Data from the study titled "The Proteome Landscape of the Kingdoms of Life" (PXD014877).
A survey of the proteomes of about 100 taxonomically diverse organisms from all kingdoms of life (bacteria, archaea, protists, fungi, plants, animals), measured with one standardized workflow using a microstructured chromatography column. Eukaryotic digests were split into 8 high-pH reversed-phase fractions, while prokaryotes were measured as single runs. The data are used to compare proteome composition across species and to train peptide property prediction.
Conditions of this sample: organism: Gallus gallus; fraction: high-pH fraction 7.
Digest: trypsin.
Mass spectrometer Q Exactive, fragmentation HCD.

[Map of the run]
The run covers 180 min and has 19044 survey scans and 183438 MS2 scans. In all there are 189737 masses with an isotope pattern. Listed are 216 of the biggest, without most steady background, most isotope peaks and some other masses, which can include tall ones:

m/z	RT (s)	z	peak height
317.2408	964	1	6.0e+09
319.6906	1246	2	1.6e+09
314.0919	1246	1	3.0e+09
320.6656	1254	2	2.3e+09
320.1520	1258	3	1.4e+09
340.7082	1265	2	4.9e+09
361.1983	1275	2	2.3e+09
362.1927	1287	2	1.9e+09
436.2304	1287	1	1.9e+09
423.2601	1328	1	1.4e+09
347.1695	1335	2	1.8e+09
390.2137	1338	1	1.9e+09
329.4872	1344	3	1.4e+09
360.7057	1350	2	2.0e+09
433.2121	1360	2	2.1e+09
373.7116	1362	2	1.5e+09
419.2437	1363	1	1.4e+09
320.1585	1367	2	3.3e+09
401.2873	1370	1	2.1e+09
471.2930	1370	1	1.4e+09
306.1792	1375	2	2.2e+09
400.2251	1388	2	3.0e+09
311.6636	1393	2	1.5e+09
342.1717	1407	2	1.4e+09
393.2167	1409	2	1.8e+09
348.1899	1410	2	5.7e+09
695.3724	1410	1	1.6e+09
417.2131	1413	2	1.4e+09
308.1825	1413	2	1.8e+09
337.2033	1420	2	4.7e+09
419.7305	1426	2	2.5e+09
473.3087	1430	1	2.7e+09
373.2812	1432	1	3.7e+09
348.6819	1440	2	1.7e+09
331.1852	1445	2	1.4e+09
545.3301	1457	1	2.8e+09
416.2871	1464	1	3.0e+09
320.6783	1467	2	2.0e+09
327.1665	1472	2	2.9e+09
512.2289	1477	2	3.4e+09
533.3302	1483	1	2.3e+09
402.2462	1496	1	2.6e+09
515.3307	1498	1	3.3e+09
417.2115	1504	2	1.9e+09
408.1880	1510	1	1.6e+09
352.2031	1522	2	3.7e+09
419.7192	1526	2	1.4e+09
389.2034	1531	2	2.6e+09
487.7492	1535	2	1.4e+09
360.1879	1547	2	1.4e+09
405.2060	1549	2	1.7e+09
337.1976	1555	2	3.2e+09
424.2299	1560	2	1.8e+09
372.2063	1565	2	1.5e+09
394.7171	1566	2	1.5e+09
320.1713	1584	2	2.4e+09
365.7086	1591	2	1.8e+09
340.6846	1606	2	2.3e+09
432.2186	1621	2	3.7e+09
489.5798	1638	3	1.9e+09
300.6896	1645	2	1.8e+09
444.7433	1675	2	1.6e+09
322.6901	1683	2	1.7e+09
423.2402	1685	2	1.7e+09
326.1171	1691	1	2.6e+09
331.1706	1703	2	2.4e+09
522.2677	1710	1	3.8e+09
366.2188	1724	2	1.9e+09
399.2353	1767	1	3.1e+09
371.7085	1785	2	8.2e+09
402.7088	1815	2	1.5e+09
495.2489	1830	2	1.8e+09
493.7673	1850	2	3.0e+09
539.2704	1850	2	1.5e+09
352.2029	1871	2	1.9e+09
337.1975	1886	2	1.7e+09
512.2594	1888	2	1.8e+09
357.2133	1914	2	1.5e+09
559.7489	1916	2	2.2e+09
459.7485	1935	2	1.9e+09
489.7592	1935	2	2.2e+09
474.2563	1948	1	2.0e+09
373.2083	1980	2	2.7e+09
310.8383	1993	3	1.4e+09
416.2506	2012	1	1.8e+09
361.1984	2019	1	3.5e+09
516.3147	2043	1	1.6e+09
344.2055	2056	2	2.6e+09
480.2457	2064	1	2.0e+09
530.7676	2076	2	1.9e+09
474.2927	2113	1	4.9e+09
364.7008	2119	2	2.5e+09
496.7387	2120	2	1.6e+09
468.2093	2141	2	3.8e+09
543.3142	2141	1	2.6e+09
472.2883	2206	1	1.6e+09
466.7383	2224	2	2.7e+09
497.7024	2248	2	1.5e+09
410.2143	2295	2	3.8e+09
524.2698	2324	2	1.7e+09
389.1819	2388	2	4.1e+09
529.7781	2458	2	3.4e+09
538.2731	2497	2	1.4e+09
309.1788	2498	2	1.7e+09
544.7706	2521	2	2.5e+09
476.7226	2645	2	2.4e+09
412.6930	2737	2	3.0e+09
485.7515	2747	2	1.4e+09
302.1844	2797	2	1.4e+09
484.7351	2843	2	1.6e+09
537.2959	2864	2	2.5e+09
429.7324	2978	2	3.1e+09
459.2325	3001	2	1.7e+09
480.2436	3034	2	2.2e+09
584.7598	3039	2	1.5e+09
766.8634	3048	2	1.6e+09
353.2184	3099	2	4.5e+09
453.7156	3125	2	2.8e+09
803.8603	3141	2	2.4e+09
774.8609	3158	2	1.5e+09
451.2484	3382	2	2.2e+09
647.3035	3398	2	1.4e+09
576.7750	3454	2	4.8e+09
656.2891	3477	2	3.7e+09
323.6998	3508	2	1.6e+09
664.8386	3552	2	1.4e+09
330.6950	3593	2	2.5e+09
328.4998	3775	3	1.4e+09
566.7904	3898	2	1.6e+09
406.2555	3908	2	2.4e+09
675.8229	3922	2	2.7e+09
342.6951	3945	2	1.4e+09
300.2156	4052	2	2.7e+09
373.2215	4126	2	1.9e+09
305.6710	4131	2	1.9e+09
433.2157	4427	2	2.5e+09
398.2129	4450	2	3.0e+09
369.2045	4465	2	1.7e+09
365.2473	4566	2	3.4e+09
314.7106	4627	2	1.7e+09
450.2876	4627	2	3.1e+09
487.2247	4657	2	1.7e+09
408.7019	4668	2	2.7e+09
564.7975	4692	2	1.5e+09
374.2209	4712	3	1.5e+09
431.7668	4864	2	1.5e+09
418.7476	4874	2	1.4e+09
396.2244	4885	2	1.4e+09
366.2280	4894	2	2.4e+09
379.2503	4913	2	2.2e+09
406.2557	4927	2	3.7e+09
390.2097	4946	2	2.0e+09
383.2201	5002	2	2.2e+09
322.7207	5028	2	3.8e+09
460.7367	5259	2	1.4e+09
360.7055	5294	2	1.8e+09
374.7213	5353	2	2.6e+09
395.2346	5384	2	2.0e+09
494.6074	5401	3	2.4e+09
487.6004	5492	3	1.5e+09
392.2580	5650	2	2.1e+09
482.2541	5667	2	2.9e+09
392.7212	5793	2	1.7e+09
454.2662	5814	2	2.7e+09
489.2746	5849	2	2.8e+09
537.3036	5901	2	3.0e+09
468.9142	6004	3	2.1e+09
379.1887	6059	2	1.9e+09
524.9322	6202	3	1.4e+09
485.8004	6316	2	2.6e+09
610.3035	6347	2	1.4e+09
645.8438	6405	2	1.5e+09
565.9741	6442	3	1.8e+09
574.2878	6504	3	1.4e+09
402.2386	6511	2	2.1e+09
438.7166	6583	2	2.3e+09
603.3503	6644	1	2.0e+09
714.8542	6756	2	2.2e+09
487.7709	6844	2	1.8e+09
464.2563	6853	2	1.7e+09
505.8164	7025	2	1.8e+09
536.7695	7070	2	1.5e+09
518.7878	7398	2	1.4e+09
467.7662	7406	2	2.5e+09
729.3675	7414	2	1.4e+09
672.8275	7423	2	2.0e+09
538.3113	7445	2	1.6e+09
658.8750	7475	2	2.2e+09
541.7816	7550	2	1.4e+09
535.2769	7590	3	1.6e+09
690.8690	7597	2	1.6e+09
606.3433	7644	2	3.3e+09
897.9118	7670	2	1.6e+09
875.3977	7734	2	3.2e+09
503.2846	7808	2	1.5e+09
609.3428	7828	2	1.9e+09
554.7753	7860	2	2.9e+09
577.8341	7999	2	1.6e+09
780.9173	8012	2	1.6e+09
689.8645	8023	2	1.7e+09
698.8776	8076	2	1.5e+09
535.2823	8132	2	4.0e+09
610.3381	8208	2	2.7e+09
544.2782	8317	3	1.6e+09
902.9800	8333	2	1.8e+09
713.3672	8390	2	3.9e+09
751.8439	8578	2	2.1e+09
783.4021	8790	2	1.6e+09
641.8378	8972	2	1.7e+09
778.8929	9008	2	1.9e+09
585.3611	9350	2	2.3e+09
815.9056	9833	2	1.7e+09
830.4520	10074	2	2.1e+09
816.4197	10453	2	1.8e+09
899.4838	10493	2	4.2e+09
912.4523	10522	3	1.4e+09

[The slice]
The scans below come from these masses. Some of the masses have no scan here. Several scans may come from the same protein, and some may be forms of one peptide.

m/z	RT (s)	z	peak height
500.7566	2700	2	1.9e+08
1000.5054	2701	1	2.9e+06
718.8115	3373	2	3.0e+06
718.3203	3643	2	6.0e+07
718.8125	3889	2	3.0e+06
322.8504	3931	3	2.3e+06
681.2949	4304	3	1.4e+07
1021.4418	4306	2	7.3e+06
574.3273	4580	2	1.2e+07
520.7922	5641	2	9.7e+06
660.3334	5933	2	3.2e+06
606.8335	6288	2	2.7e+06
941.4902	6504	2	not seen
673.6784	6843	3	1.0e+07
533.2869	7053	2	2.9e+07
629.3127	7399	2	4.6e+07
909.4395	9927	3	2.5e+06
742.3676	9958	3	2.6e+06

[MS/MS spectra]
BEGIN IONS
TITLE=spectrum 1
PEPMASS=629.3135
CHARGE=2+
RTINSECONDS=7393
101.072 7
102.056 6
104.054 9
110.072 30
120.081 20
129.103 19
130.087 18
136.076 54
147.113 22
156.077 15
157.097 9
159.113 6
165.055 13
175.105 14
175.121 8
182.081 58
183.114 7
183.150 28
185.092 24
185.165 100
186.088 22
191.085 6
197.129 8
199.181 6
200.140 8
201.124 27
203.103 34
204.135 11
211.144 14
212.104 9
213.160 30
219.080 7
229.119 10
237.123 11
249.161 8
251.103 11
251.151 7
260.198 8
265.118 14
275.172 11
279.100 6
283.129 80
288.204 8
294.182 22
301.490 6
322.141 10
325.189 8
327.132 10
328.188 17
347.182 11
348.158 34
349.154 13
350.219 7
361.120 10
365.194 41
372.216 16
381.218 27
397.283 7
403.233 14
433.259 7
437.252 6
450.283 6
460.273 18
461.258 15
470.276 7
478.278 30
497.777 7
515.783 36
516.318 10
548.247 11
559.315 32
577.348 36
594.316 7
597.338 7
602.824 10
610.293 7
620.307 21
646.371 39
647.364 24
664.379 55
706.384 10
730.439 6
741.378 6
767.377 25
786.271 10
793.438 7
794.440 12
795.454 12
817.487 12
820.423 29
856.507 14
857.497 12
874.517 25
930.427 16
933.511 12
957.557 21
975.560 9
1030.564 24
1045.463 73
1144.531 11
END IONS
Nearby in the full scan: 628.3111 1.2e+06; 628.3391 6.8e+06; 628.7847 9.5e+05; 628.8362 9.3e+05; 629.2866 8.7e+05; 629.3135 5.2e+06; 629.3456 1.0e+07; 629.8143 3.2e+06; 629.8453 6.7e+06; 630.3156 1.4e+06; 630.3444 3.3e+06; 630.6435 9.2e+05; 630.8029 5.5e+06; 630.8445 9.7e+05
Suggested sequence: LVDYFC[Carbamidomethyl]AEIK
Confidence in the match: 0.99
Close rivals: none in contention
Assignments:
- 185.165: a2+
- 1045.463: y8+
- 136.076: immonium Y
- 213.160: b2+
- 767.377: y6+
- 147.113: y1+
- 620.307: y5+
- 120.081: immonium F
- 129.103: y1-H2O+
- 130.087: y1-NH3+
- 460.273: y4+
- 328.188: b3+
- 372.216: y3-NH3+
- 930.427: y7+
- 1144.531: y9+
- 361.120: int. C[Carbamidomethyl]AE
- 260.198: y2+
- 102.056: immonium E

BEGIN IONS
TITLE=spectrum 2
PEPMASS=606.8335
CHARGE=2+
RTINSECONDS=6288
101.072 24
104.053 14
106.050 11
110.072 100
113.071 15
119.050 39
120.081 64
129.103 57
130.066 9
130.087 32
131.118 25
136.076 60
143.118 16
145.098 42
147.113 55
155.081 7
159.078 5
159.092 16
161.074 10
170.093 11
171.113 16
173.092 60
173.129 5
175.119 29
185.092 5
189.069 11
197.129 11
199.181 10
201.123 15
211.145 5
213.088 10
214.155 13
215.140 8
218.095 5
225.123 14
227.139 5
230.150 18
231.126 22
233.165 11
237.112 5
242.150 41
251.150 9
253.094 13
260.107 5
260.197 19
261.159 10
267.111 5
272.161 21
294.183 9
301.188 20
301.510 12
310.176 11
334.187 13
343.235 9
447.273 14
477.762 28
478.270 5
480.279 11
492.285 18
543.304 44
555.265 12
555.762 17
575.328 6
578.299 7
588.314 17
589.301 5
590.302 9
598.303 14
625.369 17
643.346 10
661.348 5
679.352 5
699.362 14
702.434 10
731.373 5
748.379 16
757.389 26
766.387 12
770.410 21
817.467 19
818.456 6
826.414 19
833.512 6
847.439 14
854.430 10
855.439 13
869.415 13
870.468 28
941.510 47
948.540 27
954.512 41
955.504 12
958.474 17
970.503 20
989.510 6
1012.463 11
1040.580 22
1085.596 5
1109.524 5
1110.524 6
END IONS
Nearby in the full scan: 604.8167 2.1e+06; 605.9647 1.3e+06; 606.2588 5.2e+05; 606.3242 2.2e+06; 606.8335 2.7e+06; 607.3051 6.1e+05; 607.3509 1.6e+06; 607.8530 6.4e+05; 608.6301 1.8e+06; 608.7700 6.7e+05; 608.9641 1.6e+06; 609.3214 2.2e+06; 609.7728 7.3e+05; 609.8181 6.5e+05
Suggested sequence: TAVALNYGIYK
Confidence in the match: 0.99
Close rivals: none in contention
Assignments:
- 136.076: immonium Y
- 173.092: b2+
- 129.103: y1-H2O+
- 147.113: y1+
- 941.510: y8+
- 145.098: a2+
- 242.150: int. AVA
- 130.087: y1-NH3+
- 870.468: y7+
- 757.389: y6+
- 1040.580: y9+
- 272.161: b3+
- 310.176: y2+
- 480.279: y4+
- 643.346: y5+
- 155.081: b2-H2O+

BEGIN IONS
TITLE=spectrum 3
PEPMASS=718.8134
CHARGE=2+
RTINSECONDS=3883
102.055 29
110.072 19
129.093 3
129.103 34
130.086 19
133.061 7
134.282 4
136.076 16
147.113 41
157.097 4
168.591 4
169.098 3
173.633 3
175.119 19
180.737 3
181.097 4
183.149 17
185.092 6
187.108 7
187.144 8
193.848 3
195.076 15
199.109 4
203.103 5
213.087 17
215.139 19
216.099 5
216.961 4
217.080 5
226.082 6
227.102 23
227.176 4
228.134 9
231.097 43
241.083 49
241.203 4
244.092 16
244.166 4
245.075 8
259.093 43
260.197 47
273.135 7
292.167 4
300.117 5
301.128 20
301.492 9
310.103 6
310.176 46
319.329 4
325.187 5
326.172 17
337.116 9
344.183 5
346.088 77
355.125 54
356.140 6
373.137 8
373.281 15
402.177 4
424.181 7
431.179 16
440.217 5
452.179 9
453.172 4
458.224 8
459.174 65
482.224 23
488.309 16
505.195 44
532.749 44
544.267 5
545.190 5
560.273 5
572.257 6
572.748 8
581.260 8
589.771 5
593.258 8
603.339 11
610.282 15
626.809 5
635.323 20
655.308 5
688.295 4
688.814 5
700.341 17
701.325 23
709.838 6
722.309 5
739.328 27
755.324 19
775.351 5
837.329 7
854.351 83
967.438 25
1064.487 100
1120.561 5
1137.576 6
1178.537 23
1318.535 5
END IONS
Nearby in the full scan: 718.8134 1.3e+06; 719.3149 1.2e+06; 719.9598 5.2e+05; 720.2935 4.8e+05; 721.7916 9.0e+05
Suggested sequence: EENPLN[Deamidated]EQGDYK
Confidence in the match: 0.99
Close rivals: none in contention
Assignments:
- 1064.487: y9+
- 854.351: y7+
- 355.125: b3-H2O+
- 241.083: b2-H2O+
- 310.176: y2+
- 532.749: y9++
- 231.097: a2+
- 259.093: b2+
- 147.113: y1+
- 129.103: y1-H2O+
- 102.055: a1+
- 739.328: y6+
- 967.438: y8+
- 482.224: y4+
- 1178.537: y10+
- 130.086: y1-NH3+
- 326.172: int. PLN[Deamidated]
- 136.076: immonium Y
- 244.092: int. EN
- 610.282: y5+
- 452.179: b4-H2O+
- 581.260: y10-NH3++
- 373.137: b3+
- 593.258: y5-NH3+
- 245.075: int. N[Deamidated]E
- 837.329: y7-NH3+
- 226.082: int. EN-H2O
- 325.187: int. NPL
- 216.099: int. EN-CO
- 589.771: y10++
- 217.080: int. N[Deamidated]E-CO
- 440.217: int. NPLN[Deamidated]
- 722.309: y6-NH3+
- 292.167: y2-H2O+

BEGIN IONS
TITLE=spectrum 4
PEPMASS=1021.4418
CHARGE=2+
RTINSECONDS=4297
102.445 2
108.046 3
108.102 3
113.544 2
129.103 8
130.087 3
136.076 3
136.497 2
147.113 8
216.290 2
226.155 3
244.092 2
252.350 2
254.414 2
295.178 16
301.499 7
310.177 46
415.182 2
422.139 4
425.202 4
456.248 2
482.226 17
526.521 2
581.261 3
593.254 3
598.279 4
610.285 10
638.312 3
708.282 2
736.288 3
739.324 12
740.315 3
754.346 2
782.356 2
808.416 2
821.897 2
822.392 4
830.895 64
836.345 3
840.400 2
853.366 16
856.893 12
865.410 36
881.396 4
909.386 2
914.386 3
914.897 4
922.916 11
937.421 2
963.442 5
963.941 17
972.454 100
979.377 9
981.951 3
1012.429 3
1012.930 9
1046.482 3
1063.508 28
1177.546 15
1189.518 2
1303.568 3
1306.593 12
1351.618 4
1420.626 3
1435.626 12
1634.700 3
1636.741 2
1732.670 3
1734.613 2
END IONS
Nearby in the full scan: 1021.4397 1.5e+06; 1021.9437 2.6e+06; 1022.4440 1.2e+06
Relative to scan 3, this peptide measures about 605.26 Da heavier. The peaks in common include that scan's y1+, y2+, y4+, y5+ and y6+.
Suggested sequence: VDS[Phospho]PKEENPLNEQGDYK
Confidence in the match: 0.99
Close rivals: none in contention
Assignments:
- 972.454: prec-H3PO4++
- 830.895: y14++
- 310.177: y2+
- 865.410: y15-H3PO4++
- 1063.508: y9+
- 482.226: y4+
- 853.366: y7+
- 1177.546: y10+
- 1306.593: y11+
- 739.324: y6+
- 1435.626: y12+
- 922.916: y16-H3PO4++
- 610.285: y5+
- 979.377: b8+
- 1012.930: prec-NH3++
- 129.103: y1-H2O+
- 147.113: y1+
- 881.396: b8-H3PO4+
- 822.392: y14-NH3++
- 598.279: int. PKEEN
- 425.202: y3+
- 1046.482: y9-NH3+
- 226.155: int. PK
- 136.076: immonium Y
- 836.345: y7-NH3+
- 914.386: y15++
- 593.254: y5-NH3+
- 130.087: y1-NH3+
- 638.312: b6-H3PO4+
- 736.288: b6+
- 1012.429: prec-H2O++
- 1303.568: b11+
- 1189.518: b10+
- 782.356: y13++
- 821.897: y14-H2O++
- 708.282: b12-NH3++
- 244.092: int. EN

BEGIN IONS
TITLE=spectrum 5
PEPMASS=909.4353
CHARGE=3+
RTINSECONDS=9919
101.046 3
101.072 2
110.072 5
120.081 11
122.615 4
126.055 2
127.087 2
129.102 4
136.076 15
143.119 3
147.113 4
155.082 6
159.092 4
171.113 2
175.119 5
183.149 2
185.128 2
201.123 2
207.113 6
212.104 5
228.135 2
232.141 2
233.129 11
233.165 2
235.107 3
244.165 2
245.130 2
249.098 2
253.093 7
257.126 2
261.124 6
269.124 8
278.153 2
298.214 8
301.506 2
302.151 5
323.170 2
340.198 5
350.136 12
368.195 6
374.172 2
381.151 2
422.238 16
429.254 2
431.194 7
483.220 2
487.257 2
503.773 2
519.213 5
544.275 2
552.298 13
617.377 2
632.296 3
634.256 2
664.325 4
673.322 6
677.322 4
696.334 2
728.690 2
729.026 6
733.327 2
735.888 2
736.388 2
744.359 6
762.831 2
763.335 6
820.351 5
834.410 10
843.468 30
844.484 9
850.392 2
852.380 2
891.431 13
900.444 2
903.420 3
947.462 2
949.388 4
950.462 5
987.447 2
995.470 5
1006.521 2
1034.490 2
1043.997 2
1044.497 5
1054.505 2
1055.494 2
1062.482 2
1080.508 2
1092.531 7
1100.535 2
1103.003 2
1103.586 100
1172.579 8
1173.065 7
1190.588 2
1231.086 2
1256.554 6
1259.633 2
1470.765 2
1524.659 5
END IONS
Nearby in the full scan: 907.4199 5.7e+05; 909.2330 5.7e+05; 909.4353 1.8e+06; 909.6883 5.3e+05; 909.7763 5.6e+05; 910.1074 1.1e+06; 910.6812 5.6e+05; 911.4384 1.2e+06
Suggested sequence: GPFELEAFYSDPNGVPYPESK[Carbamidomethyl]IGR
Confidence in the match: 0.35
Close rivals: something unlisted 0.65
Assignments:
- 1103.586: y9+
- 843.468: y7+
- 422.238: y7++
- 136.076: immonium Y
- 891.431: b8+
- 552.298: y9++
- 120.081: immonium F
- 233.129: int. PY-CO
- 269.124: int. PNG
- 431.194: b4+
- 1256.554: b11+
- 261.124: int. PY
- 155.082: b2+
- 744.359: b7+
- 673.322: b6+
- 368.195: int. PNGV
- 1524.659: b14+
- 212.104: int. PN
- 302.151: b3+
- 175.119: y1+
- 143.119: int. IG-CO
- 232.141: y2+
- 617.377: y5+
- 544.275: b5+
- 1006.521: y8+
- 1470.765: y13+
- 127.087: a2+
- 736.388: y13++ 13C
- 735.888: y13++
- 245.130: int. PF
- 503.773: y8++
- 1054.505: b9+
- 374.172: int. PFE
- 171.113: int. IG
- 487.257: int. PFEL

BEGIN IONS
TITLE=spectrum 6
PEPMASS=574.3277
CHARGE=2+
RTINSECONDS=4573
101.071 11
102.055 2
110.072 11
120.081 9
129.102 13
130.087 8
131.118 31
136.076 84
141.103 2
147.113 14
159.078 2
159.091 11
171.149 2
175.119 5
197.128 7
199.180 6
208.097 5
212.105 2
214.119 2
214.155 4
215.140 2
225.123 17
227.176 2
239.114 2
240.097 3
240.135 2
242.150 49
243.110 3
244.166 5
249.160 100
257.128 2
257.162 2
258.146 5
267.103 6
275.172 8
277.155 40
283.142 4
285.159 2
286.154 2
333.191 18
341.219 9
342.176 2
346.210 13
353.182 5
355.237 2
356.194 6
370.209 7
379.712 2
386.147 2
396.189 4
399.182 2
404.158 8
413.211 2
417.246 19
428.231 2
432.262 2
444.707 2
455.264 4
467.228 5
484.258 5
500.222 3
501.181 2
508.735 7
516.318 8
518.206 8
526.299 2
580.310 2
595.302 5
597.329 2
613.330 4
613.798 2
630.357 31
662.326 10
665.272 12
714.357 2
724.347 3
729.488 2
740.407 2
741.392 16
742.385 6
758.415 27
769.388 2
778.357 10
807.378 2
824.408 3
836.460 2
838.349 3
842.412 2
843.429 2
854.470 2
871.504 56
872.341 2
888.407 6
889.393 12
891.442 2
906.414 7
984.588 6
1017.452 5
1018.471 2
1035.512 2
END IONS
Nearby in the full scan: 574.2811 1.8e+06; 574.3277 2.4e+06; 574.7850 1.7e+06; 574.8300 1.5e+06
Suggested sequence: YIIQNVAAQK
Confidence in the match: 0.99
Close rivals: none in contention
Assignments:
- 249.160: a2+
- 136.076: immonium Y
- 871.504: y8+
- 242.150: int. IQ
- 277.155: b2+
- 630.357: y6+
- 758.415: y7+
- 417.246: y4+
- 741.392: y7-NH3+
- 147.113: y1+
- 346.210: y3+
- 129.102: y1-H2O+
- 101.071: immonium Q
- 516.318: y5+
- 130.087: y1-NH3+
- 275.172: y2+
- 370.209: int. VAAQ
- 356.194: int. IQN
- 199.180: int. II-CO
- 984.588: y9+
- 258.146: y2-NH3+
- 455.264: int. IQNV
- 613.330: y6-NH3+
- 214.155: int. IQ-CO
- 243.110: int. QN
- 854.470: y8-NH3+
- 257.162: y2-H2O+
- 285.159: int. NVA
- 214.119: int. NV
- 355.237: int. IIQ
- 342.176: int. QNV
- 227.176: int. II
- 379.712: y7++

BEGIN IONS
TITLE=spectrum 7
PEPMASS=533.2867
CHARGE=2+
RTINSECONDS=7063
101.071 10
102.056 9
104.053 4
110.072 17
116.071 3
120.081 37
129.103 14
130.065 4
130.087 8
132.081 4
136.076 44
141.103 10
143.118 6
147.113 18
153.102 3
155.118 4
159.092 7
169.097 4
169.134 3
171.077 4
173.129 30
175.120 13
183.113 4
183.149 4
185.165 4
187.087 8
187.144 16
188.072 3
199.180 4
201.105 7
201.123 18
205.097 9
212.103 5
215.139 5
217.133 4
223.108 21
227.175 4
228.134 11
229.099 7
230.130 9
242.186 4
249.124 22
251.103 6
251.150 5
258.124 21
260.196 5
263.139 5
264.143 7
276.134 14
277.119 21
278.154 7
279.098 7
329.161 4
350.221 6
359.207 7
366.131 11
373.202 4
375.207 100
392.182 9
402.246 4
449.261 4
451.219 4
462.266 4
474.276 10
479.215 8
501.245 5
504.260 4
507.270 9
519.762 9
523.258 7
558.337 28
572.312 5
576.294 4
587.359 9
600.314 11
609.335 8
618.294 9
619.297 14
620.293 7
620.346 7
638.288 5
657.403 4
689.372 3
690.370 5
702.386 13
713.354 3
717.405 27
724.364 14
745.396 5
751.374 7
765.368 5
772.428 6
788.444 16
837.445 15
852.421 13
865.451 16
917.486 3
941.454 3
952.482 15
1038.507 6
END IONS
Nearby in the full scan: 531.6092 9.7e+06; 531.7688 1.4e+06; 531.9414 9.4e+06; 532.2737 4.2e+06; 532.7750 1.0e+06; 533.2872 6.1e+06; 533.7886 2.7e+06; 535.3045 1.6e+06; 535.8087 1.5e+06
Suggested sequence: LSYDLVPMK
Confidence in the match: 0.99
Close rivals: none in contention
Assignments:
- 375.207: y3+
- 136.076: immonium Y
- 173.129: a2+
- 147.113: y1+
- 201.123: b2+
- 865.451: y7+
- 952.482: y8+
- 129.103: y1-H2O+
- 702.386: y6+
- 366.131: int. SYD
- 474.276: y4+
- 392.182: int. YDL
- 587.359: y5+
- 479.215: b4+
- 130.087: y1-NH3+
- 278.154: y2+
- 183.113: b2-H2O+
- 104.053: immonium M
- 451.219: a4+

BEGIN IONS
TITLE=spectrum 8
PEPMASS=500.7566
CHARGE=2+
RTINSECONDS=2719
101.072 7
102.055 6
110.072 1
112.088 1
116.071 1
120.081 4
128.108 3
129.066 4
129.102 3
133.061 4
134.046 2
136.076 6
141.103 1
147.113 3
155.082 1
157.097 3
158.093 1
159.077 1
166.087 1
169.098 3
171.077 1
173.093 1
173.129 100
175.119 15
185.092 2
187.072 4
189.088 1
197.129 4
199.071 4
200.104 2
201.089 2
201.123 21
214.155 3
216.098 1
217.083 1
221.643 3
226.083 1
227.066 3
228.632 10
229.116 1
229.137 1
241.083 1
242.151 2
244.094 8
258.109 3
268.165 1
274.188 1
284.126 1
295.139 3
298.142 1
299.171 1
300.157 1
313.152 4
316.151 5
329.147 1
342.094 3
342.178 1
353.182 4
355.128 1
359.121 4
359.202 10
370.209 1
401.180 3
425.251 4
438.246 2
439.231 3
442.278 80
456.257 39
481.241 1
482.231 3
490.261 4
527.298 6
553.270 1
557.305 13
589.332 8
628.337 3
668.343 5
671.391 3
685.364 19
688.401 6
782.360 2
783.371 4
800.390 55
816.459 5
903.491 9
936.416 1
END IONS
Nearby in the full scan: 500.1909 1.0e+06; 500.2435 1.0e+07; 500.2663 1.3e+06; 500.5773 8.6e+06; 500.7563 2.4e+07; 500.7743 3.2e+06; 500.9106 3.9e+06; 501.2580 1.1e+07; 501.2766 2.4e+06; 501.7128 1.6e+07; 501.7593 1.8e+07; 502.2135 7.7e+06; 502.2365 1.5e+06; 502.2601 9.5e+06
Suggested sequence: SLDQDPAVR
Confidence in the match: 0.99
Close rivals: none in contention
Assignments:
- 173.129: a2+
- 442.278: y4+
- 800.390: y7+
- 201.123: b2+
- 685.364: y6+
- 175.119: y1+
- 557.305: y5+
- 244.094: int. DQ
- 101.072: immonium Q
- 668.343: y6-NH3+
- 316.151: b3+
- 783.371: y7-NH3+
- 359.121: int. DQD
- 425.251: y4-NH3+
- 221.643: y4++
- 169.098: int. PA
- 298.142: b3-H2O+
- 216.098: int. DQ-CO
- 268.165: int. PAV
- 112.088: immonium R-NH3
- 141.103: int. PA-CO
- 274.188: y2+
- 158.093: y1-NH3+
- 284.126: int. DPA

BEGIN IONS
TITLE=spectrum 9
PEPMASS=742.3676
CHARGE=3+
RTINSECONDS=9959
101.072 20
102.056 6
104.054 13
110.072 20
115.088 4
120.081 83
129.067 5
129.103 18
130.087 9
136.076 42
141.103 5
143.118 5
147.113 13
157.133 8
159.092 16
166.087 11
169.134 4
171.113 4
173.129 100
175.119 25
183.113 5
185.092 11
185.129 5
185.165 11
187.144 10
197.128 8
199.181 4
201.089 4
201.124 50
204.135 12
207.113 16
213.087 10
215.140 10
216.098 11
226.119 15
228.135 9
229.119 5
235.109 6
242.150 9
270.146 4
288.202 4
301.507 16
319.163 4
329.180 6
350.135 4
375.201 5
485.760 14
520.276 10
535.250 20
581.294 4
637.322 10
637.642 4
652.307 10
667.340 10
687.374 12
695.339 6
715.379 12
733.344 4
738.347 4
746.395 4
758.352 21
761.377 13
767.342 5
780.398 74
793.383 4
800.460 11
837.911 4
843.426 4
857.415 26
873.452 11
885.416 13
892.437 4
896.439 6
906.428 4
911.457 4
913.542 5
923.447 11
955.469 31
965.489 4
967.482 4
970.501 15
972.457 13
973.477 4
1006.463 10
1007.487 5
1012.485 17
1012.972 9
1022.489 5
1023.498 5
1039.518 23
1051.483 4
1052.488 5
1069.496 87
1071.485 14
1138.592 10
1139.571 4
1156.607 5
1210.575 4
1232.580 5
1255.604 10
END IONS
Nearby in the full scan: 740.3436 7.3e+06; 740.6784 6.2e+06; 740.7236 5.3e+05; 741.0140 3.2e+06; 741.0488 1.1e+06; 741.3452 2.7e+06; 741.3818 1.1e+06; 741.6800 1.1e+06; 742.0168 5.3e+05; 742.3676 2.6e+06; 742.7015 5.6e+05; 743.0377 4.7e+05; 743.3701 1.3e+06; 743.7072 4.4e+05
Suggested sequence: K[Carbamidomethyl]PVTDC[Carbamidomethyl]VISVPSFFTDAER
Confidence in the match: 0.35
Close rivals: KPVTD[Carbamidomethyl]C[Carbamidomethyl]VISVPSFFTDAER 0.25; something unlisted 0.40
Assignments (best match):
- 1069.496: y9+
- 120.081: immonium F
- 857.415: b7+
- 175.119: y1+
- 1039.518: b9-H2O+
- 758.352: b6+
- 535.250: y9++
- 970.501: b8+
- 485.760: b8++
- 885.416: y7+
- 972.457: y8+
- 1255.604: y11+
- 1138.592: b10-H2O+
- 520.276: b9-H2O++
- 242.150: b4++
- 102.056: immonium E
- 1156.607: b10+
- 1052.488: y9-NH3+
- 183.113: b3-NH3++
- 375.201: y3+
- 738.347: y6+
- 581.294: b5-NH3+
- 1139.571: b10-NH3+
- 1051.483: y9-H2O+

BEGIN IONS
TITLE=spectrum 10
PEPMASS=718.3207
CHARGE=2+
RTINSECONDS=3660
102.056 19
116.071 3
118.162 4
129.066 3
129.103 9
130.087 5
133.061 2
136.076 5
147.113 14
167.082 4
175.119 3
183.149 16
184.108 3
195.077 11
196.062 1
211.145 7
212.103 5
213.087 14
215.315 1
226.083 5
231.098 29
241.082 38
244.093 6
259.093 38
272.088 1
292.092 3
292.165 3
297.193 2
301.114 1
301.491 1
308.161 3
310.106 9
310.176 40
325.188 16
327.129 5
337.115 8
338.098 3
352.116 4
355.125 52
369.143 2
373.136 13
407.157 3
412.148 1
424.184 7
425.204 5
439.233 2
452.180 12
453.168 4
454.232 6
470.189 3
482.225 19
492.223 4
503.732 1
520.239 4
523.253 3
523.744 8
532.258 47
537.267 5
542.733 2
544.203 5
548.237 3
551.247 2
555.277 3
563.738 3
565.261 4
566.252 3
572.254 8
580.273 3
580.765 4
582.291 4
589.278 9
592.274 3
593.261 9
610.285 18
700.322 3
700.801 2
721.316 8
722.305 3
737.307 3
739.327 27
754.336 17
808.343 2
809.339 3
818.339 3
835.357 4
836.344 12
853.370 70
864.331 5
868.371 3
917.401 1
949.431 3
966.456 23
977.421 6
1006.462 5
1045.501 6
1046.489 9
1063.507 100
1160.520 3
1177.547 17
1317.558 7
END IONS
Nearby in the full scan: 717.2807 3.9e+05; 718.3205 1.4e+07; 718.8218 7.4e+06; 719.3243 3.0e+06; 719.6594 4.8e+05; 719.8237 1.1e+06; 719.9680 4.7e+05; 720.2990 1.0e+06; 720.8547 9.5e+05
Relative to scan 3, this peptide measures about 0.99 Da lighter. Shared peaks include that scan's b2+, b3+, y1+, y2+, y4+, y5+ and y6+. Shifted by that mass, divided by the ion's charge: scan 3's y7+ to 853.370, y8+ to 966.456, y9+ to 1063.507, y9++ to 532.258, y10+ to 1177.547.
Suggested sequence: EENPLNEQGDYK
Confidence in the match: 0.99
Close rivals: none in contention
Assignments:
- 1063.507: y9+
- 853.370: y7+
- 355.125: b3-H2O+
- 532.258: y9++
- 310.176: y2+
- 241.082: b2-H2O+
- 259.093: b2+
- 231.098: a2+
- 739.327: y6+
- 966.456: y8+
- 482.225: y4+
- 102.056: a1+
- 610.285: y5+
- 1177.547: y10+
- 183.149: int. PL-CO
- 325.188: int. NPL
- 147.113: y1+
- 373.136: b3+
- 452.180: b4-H2O+
- 836.344: y7-NH3+
- 1046.489: y9-NH3+
- 129.103: y1-H2O+
- 593.261: y5-NH3+
- 589.278: y10++
- 523.744: y9-NH3++
- 721.316: y6-H2O+
- 211.145: int. PL
- 244.093: int. EN
- 1045.501: y9-H2O+
- 454.232: int. ENPL
- 425.204: y3+
- 226.083: int. EN-H2O
- 136.076: immonium Y
- 130.087: y1-NH3+
- 212.103: int. NP
- 580.765: y10-NH3++
- 565.261: b5-H2O+
- 835.357: y7-H2O+
- 582.291: int. PLNEQ
- 470.189: b4+
- 592.274: y5-H2O+
- 523.253: y9-H2O++
- 292.165: y2-H2O+
- 566.252: b5-NH3+
- 1160.520: y10-NH3+
- 949.431: y8-NH3+
- 722.305: y6-NH3+
- 184.108: int. NP-CO
- 580.273: y10-H2O++
- 809.339: b7-NH3+
- 439.233: int. NPLN
- 808.343: b7-H2O+
- 301.114: int. QGD

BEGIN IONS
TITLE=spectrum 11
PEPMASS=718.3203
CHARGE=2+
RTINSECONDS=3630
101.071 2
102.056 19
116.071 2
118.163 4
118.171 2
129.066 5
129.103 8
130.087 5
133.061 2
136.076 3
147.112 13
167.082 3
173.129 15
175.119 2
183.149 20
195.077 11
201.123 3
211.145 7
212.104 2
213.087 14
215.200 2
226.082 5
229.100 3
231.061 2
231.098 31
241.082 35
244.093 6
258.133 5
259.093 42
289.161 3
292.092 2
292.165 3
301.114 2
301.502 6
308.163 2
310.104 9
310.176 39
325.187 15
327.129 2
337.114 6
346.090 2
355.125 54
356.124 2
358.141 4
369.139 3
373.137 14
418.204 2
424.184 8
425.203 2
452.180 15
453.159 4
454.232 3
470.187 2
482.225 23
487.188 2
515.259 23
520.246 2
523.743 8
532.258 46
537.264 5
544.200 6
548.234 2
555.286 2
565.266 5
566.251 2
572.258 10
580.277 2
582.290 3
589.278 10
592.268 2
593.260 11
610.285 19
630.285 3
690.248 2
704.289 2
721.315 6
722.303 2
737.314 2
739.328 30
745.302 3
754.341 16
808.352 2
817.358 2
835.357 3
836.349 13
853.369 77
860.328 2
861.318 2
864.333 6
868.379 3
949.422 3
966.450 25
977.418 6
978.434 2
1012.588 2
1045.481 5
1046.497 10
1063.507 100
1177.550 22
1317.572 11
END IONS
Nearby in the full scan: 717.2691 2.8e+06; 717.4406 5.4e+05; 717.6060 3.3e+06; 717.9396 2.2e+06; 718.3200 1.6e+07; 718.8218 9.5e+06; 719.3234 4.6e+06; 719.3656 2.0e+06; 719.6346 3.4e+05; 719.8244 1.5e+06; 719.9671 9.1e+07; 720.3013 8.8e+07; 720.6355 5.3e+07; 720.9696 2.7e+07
The same precursor as scan 10. Shared peaks include scan 10's y5+, y6+, y7+, y8+, y9+, y9++, y10+ and y10++.
Suggested sequence: EENPLNEQGDYK
Confidence in the match: 0.99
Close rivals: none in contention
Assignments:
- 1063.507: y9+
- 853.369: y7+
- 355.125: b3-H2O+
- 532.258: y9++
- 259.093: b2+
- 310.176: y2+
- 241.082: b2-H2O+
- 231.098: a2+
- 739.328: y6+
- 966.450: y8+
- 482.225: y4+
- 1177.550: y10+
- 183.149: int. PL-CO
- 610.285: y5+
- 102.056: a1+
- 325.187: int. NPL
- 452.180: b4-H2O+
- 373.137: b3+
- 836.349: y7-NH3+
- 147.112: y1+
- 593.260: y5-NH3+
- 589.278: y10++
- 523.743: y9-NH3++
- 129.103: y1-H2O+
- 211.145: int. PL
- 244.093: int. EN
- 721.315: y6-H2O+
- 565.266: b5-H2O+
- 226.082: int. EN-H2O
- 130.087: y1-NH3+
- 453.159: b4-NH3+
- 136.076: immonium Y
- 454.232: int. ENPL
- 949.422: y8-NH3+
- 582.290: int. PLNEQ
- 835.357: y7-H2O+
- 292.165: y2-H2O+
- 808.352: b7-H2O+
- 592.268: y5-H2O+
- 470.187: b4+
- 580.277: y10-H2O++
- 212.104: int. NP
- 722.303: y6-NH3+
- 101.071: immonium Q
- 425.203: y3+
- 301.114: int. QGD
- 566.251: b5-NH3+

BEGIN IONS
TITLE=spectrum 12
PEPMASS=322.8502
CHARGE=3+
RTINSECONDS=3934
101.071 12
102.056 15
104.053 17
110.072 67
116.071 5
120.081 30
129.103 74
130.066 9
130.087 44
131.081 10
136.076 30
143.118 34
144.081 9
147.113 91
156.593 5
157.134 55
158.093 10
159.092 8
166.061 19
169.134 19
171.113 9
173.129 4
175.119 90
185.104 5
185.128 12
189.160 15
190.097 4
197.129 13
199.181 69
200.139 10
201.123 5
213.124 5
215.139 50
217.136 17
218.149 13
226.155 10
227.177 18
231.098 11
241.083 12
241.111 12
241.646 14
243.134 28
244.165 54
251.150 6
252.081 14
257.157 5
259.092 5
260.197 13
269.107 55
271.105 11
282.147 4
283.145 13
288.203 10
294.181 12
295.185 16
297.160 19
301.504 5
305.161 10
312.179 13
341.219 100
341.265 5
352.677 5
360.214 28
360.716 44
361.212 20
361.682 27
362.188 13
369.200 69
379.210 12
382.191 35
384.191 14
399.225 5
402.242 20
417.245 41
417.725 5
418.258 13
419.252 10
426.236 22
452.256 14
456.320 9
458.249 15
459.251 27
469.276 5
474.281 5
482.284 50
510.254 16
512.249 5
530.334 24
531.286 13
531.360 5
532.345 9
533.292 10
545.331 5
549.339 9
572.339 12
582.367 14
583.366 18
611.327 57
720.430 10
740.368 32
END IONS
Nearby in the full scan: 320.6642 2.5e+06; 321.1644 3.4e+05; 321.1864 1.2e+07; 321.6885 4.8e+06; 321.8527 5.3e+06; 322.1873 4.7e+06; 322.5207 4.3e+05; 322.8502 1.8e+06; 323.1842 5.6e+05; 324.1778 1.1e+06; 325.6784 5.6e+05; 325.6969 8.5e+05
Suggested sequence: LLEELGHR
Confidence in the match: 0.98
Close rivals: none in contention
Assignments:
- 175.119: y1+
- 199.181: a2+
- 369.200: y3+
- 110.072: immonium H
- 611.327: y5+
- 482.284: y4+
- 740.368: y6+
- 361.682: y6-H2O++
- 297.160: y5-H2O++
- 227.177: b2+
- 102.056: immonium E
- 241.646: y4++
- 312.179: y2+
- 158.093: y1-NH3+
- 156.593: y2++
- 185.104: y3++

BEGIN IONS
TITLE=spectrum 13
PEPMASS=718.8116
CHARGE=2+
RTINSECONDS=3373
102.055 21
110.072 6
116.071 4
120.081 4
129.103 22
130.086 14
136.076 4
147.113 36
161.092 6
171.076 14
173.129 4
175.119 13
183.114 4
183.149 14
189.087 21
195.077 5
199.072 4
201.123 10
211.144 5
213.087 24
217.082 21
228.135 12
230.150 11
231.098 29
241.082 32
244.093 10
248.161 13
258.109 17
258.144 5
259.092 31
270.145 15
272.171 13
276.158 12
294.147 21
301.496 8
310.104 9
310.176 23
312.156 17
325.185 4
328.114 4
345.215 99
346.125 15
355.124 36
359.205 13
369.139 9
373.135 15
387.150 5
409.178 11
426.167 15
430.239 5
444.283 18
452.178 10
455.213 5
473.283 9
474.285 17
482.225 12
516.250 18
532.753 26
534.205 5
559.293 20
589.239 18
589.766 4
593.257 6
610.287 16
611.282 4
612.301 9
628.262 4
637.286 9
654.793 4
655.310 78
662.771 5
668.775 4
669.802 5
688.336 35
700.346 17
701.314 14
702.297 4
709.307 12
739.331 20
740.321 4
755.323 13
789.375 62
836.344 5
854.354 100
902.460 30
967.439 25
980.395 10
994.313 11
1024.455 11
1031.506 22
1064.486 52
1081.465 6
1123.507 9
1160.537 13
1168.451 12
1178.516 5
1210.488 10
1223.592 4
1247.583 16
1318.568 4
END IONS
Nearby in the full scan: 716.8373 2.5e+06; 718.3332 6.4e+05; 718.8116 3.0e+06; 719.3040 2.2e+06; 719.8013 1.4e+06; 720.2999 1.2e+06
Same precursor as scan 3, but 8 min earlier. Shared peaks include scan 3's y5+, y6+, y7+, y8+, y9+, y9++, y10+ and y10++.
Suggested sequence: EENPLN[Deamidated]EQGDYK
Confidence in the match: 0.98
Close rivals: none in contention
Assignments:
- 854.354: y7+
- 1064.486: y9+
- 147.113: y1+
- 355.124: b3-H2O+
- 241.082: b2-H2O+
- 259.092: b2+
- 231.098: a2+
- 532.753: y9++
- 967.439: y8+
- 310.176: y2+
- 129.103: y1-H2O+
- 102.055: a1+
- 739.331: y6+
- 610.287: y5+
- 373.135: b3+
- 130.086: y1-NH3+
- 1160.537: y10-H2O+
- 482.225: y4+
- 452.178: b4-H2O+
- 593.257: y5-NH3+
- 1178.516: y10+
- 455.213: int. PLN[Deamidated]E
- 836.344: y7-H2O+
- 325.185: int. NPL
- 589.766: y10++
- 136.076: immonium Y

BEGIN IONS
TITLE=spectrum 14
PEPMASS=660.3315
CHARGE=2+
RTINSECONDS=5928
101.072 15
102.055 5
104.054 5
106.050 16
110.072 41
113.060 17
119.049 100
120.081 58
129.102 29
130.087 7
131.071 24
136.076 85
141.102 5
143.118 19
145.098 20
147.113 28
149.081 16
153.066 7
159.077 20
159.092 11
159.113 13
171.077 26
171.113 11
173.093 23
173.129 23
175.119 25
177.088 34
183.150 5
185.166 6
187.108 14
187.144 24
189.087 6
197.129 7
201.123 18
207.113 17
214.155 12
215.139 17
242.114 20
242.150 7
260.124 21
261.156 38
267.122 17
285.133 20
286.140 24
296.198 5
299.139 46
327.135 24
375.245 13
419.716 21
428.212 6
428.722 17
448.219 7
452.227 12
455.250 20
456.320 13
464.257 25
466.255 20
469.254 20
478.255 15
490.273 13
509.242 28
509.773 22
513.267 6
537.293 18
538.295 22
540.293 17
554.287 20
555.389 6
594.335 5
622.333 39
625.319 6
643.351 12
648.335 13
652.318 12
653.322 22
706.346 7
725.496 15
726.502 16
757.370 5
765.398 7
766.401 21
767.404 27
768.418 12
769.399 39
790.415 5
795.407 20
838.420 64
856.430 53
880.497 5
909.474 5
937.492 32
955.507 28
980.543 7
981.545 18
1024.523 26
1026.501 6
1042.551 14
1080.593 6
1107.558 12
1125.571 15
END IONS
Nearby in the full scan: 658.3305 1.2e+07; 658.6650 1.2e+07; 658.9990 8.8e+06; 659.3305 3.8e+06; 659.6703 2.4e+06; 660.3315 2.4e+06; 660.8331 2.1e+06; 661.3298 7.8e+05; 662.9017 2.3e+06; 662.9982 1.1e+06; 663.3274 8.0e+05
Suggested sequence: VNTHGIFSVSTAS
Confidence in the match: 0.99
Close rivals: none in contention
Assignments:
- 838.420: b8-H2O+
- 120.081: immonium F
- 856.430: b8+
- 110.072: immonium H
- 769.399: b7+
- 622.333: b6+
- 177.088: y2+
- 937.492: b9-H2O+
- 509.242: b5+
- 955.507: b9+
- 1024.523: b10-H2O+
- 260.124: y3-H2O+
- 419.716: b8-H2O++
- 469.254: b9-H2O++
- 159.077: y2-H2O+
- 428.722: b8++
- 106.050: y1+
- 478.255: b9++
- 1125.571: b11-H2O+
- 1042.551: b10+
- 452.227: b4+
- 594.335: a6+

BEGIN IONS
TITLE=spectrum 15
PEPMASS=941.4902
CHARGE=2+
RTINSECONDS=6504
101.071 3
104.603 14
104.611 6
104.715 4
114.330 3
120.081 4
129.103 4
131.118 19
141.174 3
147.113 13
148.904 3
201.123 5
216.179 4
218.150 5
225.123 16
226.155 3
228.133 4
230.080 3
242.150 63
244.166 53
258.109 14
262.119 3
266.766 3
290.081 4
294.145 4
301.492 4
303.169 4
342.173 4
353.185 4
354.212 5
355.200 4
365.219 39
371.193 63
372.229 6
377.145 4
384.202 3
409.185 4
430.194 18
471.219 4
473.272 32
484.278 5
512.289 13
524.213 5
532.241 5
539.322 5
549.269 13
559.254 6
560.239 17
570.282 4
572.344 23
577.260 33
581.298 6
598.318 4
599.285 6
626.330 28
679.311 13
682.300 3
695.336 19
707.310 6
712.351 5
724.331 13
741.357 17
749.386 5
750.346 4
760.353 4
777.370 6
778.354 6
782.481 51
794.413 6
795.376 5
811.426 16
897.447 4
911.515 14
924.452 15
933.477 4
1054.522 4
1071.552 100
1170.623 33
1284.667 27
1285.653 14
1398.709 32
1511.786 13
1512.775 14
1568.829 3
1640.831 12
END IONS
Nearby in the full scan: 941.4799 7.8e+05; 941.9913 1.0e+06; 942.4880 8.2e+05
Suggested sequence: LQELNNVC[Carbamidomethyl]EPIVTQPK
Confidence in the match: 0.99
Close rivals: none in contention
Assignments:
- 1071.552: y9+
- 242.150: b2+
- 371.193: b3+
- 244.166: y2+
- 782.481: y7+
- 1170.623: y10+
- 473.272: y4+
- 1398.709: y12+
- 1284.667: y11+
- 572.344: y5+
- 695.336: b6-NH3+
- 811.426: b7+
- 225.123: b2-NH3+
- 911.515: y8+
- 258.109: int. QE
- 1511.786: y13+
- 147.113: y1+
- 1640.831: y14+
- 372.229: y3+
- 794.413: b7-NH3+
- 581.298: b5-NH3+
- 539.322: int. PIVTQ
- 354.212: y3-H2O+
- 201.123: int. VT
- 484.278: b4+
- 353.185: b3-H2O+
- 355.200: y3-NH3+
- 471.219: int. ELNN
- 290.081: int. C[Carbamidomethyl]E
- 1054.522: y9-NH3+
- 228.133: int. LN
- 129.103: y1-H2O+
- 598.318: b5+
- 101.071: immonium Q
- 226.155: y2-H2O+

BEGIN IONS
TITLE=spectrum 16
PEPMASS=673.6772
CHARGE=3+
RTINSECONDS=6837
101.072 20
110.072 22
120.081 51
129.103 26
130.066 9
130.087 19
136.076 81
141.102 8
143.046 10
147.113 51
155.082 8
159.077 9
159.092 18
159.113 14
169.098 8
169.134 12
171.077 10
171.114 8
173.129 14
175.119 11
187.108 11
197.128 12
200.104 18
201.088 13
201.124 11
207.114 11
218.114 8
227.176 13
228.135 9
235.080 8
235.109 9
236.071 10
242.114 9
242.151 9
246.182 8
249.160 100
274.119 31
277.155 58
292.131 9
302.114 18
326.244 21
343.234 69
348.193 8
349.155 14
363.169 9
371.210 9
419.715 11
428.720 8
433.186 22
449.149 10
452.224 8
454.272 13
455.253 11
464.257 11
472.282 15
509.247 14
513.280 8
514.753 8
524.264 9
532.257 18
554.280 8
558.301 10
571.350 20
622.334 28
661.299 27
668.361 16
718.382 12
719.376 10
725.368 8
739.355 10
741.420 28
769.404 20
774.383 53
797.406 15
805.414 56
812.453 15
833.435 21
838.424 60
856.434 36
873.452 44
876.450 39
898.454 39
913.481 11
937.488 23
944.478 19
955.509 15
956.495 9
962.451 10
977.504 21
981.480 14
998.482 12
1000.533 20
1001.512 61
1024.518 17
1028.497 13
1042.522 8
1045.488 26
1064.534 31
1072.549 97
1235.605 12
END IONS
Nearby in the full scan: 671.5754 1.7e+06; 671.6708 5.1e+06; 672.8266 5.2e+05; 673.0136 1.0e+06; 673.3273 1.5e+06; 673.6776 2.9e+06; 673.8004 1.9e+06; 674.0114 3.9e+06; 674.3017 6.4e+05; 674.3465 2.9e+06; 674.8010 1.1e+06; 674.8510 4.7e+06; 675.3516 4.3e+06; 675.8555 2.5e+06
Compared with scan 14, this peptide measures about 699.36 Da heavier. Shared peaks include that scan's b4+, b5+, b6+, b7+, b8+, b8++ and b9+. Moved by the same mass: that scan's y1+ to 805.414 (y7+ here), y2+ to 876.450 (y8+ here).
Suggested sequence: VNTHGIFSVSTASM[Oxidation]VEPVK
Confidence in the match: 0.99
Close rivals: none in contention
Assignments:
- 343.234: y3+
- 838.424: b8-H2O+
- 805.414: y7+
- 774.383: b15++
- 147.113: y1+
- 120.081: immonium F
- 876.450: y8+
- 856.434: b8+
- 1064.534: y10+
- 741.420: y7-CH4SO+
- 622.334: b6+
- 129.103: y1-H2O+
- 937.488: b9-H2O+
- 110.072: immonium H
- 977.504: y9+
- 1000.533: y10-CH4SO+
- 769.404: b7+
- 571.350: y5+
- 130.087: y1-NH3+
- 1024.518: b10-H2O+
- 812.453: y8-CH4SO+
- 955.509: b9+
- 472.282: y4+
- 509.247: b5+
- 454.272: y4-H2O+
- 718.382: y6+
- 455.253: y4-NH3+
- 419.715: b8-H2O++
- 524.264: y10-NH3++
- 348.193: int. IFS
- 1042.522: b10+
- 246.182: y2+
- 428.720: b8++
- 452.224: b4+
Likely interfering peptide: DWM[Oxidation]TESFSSLK/2 at m/z 673.80, with b2+ 302.114, b3+ 449.149, y6+ 668.361, y7+ 797.406, y8+ 898.454, y9+ 1045.488

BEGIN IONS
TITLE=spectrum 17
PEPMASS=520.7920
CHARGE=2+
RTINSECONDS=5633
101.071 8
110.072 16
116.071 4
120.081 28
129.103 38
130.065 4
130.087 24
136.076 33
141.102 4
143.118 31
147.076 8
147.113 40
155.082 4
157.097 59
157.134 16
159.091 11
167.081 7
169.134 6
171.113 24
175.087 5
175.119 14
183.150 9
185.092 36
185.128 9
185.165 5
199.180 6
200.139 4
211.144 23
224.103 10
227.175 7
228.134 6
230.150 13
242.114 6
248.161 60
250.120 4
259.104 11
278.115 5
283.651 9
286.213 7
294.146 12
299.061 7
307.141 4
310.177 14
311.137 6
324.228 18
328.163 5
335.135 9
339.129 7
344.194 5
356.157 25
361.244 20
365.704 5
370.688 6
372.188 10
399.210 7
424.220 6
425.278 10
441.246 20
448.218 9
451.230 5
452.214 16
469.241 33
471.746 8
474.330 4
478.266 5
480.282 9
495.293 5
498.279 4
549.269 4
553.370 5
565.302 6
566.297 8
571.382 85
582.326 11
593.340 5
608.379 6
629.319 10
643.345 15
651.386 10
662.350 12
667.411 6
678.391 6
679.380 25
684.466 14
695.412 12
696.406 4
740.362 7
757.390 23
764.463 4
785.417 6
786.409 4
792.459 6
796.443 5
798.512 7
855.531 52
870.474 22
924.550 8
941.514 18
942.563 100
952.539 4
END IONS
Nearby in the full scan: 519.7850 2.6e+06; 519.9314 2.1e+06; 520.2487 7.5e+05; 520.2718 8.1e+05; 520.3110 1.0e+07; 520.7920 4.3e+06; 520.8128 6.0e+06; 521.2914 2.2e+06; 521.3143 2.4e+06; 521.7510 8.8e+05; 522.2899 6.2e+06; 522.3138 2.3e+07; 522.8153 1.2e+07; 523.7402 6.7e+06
Relative to scan 2, the neutral mass is about 172.08 Da lighter. Recurring here: that scan's y1+, y2+, y4+, y5+, y6+, y7+ and y8+.
Suggested sequence: VALNYGIYK
Confidence in the match: 0.99
Close rivals: none in contention
Assignments:
- 147.113: y1+
- 129.103: y1-H2O+
- 136.076: immonium Y
- 143.118: a2+
- 130.087: y1-NH3+
- 171.113: b2+
- 757.390: y6+
- 870.474: y7+
- 941.514: y8+
- 643.345: y5+
- 310.177: y2+
- 480.282: y4+
- 740.362: y6-NH3+
- 370.688: y6-NH3++

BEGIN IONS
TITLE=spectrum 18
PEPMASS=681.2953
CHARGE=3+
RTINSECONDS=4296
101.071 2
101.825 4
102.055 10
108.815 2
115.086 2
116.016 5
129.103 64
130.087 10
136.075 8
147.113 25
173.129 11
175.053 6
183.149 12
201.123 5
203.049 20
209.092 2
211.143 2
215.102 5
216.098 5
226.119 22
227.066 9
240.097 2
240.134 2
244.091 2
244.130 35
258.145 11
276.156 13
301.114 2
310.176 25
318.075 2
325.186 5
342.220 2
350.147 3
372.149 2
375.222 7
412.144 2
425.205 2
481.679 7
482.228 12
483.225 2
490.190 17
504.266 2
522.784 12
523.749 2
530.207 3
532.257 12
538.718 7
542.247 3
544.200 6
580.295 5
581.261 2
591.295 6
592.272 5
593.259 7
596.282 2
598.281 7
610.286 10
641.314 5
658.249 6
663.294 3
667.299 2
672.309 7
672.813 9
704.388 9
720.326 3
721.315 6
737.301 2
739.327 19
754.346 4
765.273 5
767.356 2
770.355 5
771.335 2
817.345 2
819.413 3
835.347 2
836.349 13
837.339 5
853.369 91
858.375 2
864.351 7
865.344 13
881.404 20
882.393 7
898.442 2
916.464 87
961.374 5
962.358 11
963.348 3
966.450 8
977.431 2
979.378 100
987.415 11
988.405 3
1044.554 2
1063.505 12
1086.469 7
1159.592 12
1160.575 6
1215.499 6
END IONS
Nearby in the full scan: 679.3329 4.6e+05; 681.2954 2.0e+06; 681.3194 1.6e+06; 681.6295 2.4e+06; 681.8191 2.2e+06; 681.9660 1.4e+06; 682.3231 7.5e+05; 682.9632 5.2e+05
Same neutral mass as scan 4, in a different charge state and at about the same time. Recurring here: scan 4's y1+, y2+, y3+, y4+, y5+, y6+, y7+ and y9+.
Suggested sequence: VDS[Phospho]PKEENPLNEQGDYK
Confidence in the match: 0.95
Close rivals: none in contention
Assignments:
- 979.378: b8+
- 853.369: y7+
- 129.103: y1-H2O+
- 310.176: y2+
- 147.113: y1+
- 881.404: b8-H3PO4+
- 739.327: y6+
- 490.190: b8++
- 865.344: b7+
- 836.349: y7-NH3+
- 1063.505: y9+
- 482.228: y4+
- 183.149: int. PL-CO
- 532.257: y9++
- 258.145: int. KE
- 962.358: b8-NH3+
- 130.087: y1-NH3+
- 610.286: y5+
- 102.055: immonium E
- 966.450: y8+
- 136.075: immonium Y
- 598.281: int. PKEEN
- 481.679: b8-NH3++
- 593.259: y5-NH3+
- 538.718: b9++
- 721.315: y6-H2O+
- 837.339: a7+
- 325.186: int. NPL
- 215.102: b2+
- 961.374: b8-H2O+
- 592.272: y5-H2O+
- 216.098: int. EN-CO
- 530.207: b9-NH3++
- 301.114: int. QGD
- 240.134: int. KE-H2O
- 767.356: b7-H3PO4+
- 244.091: int. EN
- 211.143: int. PL
- 425.205: y3+
- 835.347: y7-H2O+
- 523.749: y9-NH3++
- 101.071: immonium Q
- 372.149: int. NEQ

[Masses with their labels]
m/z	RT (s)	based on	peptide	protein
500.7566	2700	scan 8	SLDQDPAVR	HSPH1
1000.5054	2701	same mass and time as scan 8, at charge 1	SLDQDPAVR	HSPH1
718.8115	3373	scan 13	EENPLN[Deamidated]EQGDYK	HSPH1
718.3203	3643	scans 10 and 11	EENPLNEQGDYK	HSPH1
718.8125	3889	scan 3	EENPLN[Deamidated]EQGDYK	HSPH1
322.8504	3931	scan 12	LLEELGHR	HSPH1
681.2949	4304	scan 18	VDS[Phospho]PKEENPLNEQGDYK	HSPH1
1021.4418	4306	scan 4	VDS[Phospho]PKEENPLNEQGDYK	HSPH1
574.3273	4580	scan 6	YIIQNVAAQK	HSPH1
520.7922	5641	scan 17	VALNYGIYK	HSPH1
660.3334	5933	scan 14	VNTHGIFSVSTAS	HSPH1
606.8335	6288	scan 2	TAVALNYGIYK	HSPH1
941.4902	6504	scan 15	LQELNNVC[Carbamidomethyl]EPIVTQPK	HSPH1
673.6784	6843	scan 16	VNTHGIFSVSTASM[Oxidation]VEPVK	HSPH1
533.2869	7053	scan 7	LSYDLVPMK	HSPH1
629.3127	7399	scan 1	LVDYFC[Carbamidomethyl]AEIK	HSPH1
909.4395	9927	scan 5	GPFELEAFYSDPNGVPYPESK[Carbamidomethyl]IGR (only a guess)	HSPH1, if the peptide is right
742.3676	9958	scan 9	K[Carbamidomethyl]PVTDC[Carbamidomethyl]VISVPSFFTDAER (only a guess)	HSPH1, if the peptide is right

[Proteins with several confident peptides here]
- Scans 1, 2, 3, 4, 6, 7, 8, 10, 11, 12, 13, 14, 15, 16, 17 and 18: 12 peptides of Heat shock protein 105 kDa (HSPH1, A0A8V0XZA9). These scans cover residues 87-95, 175-185, 240-249, 462-471, 484-502, 711-718, 769-777, 785-800 and 803-819 of its 852 residues. Scans 5 and 9 may belong here too.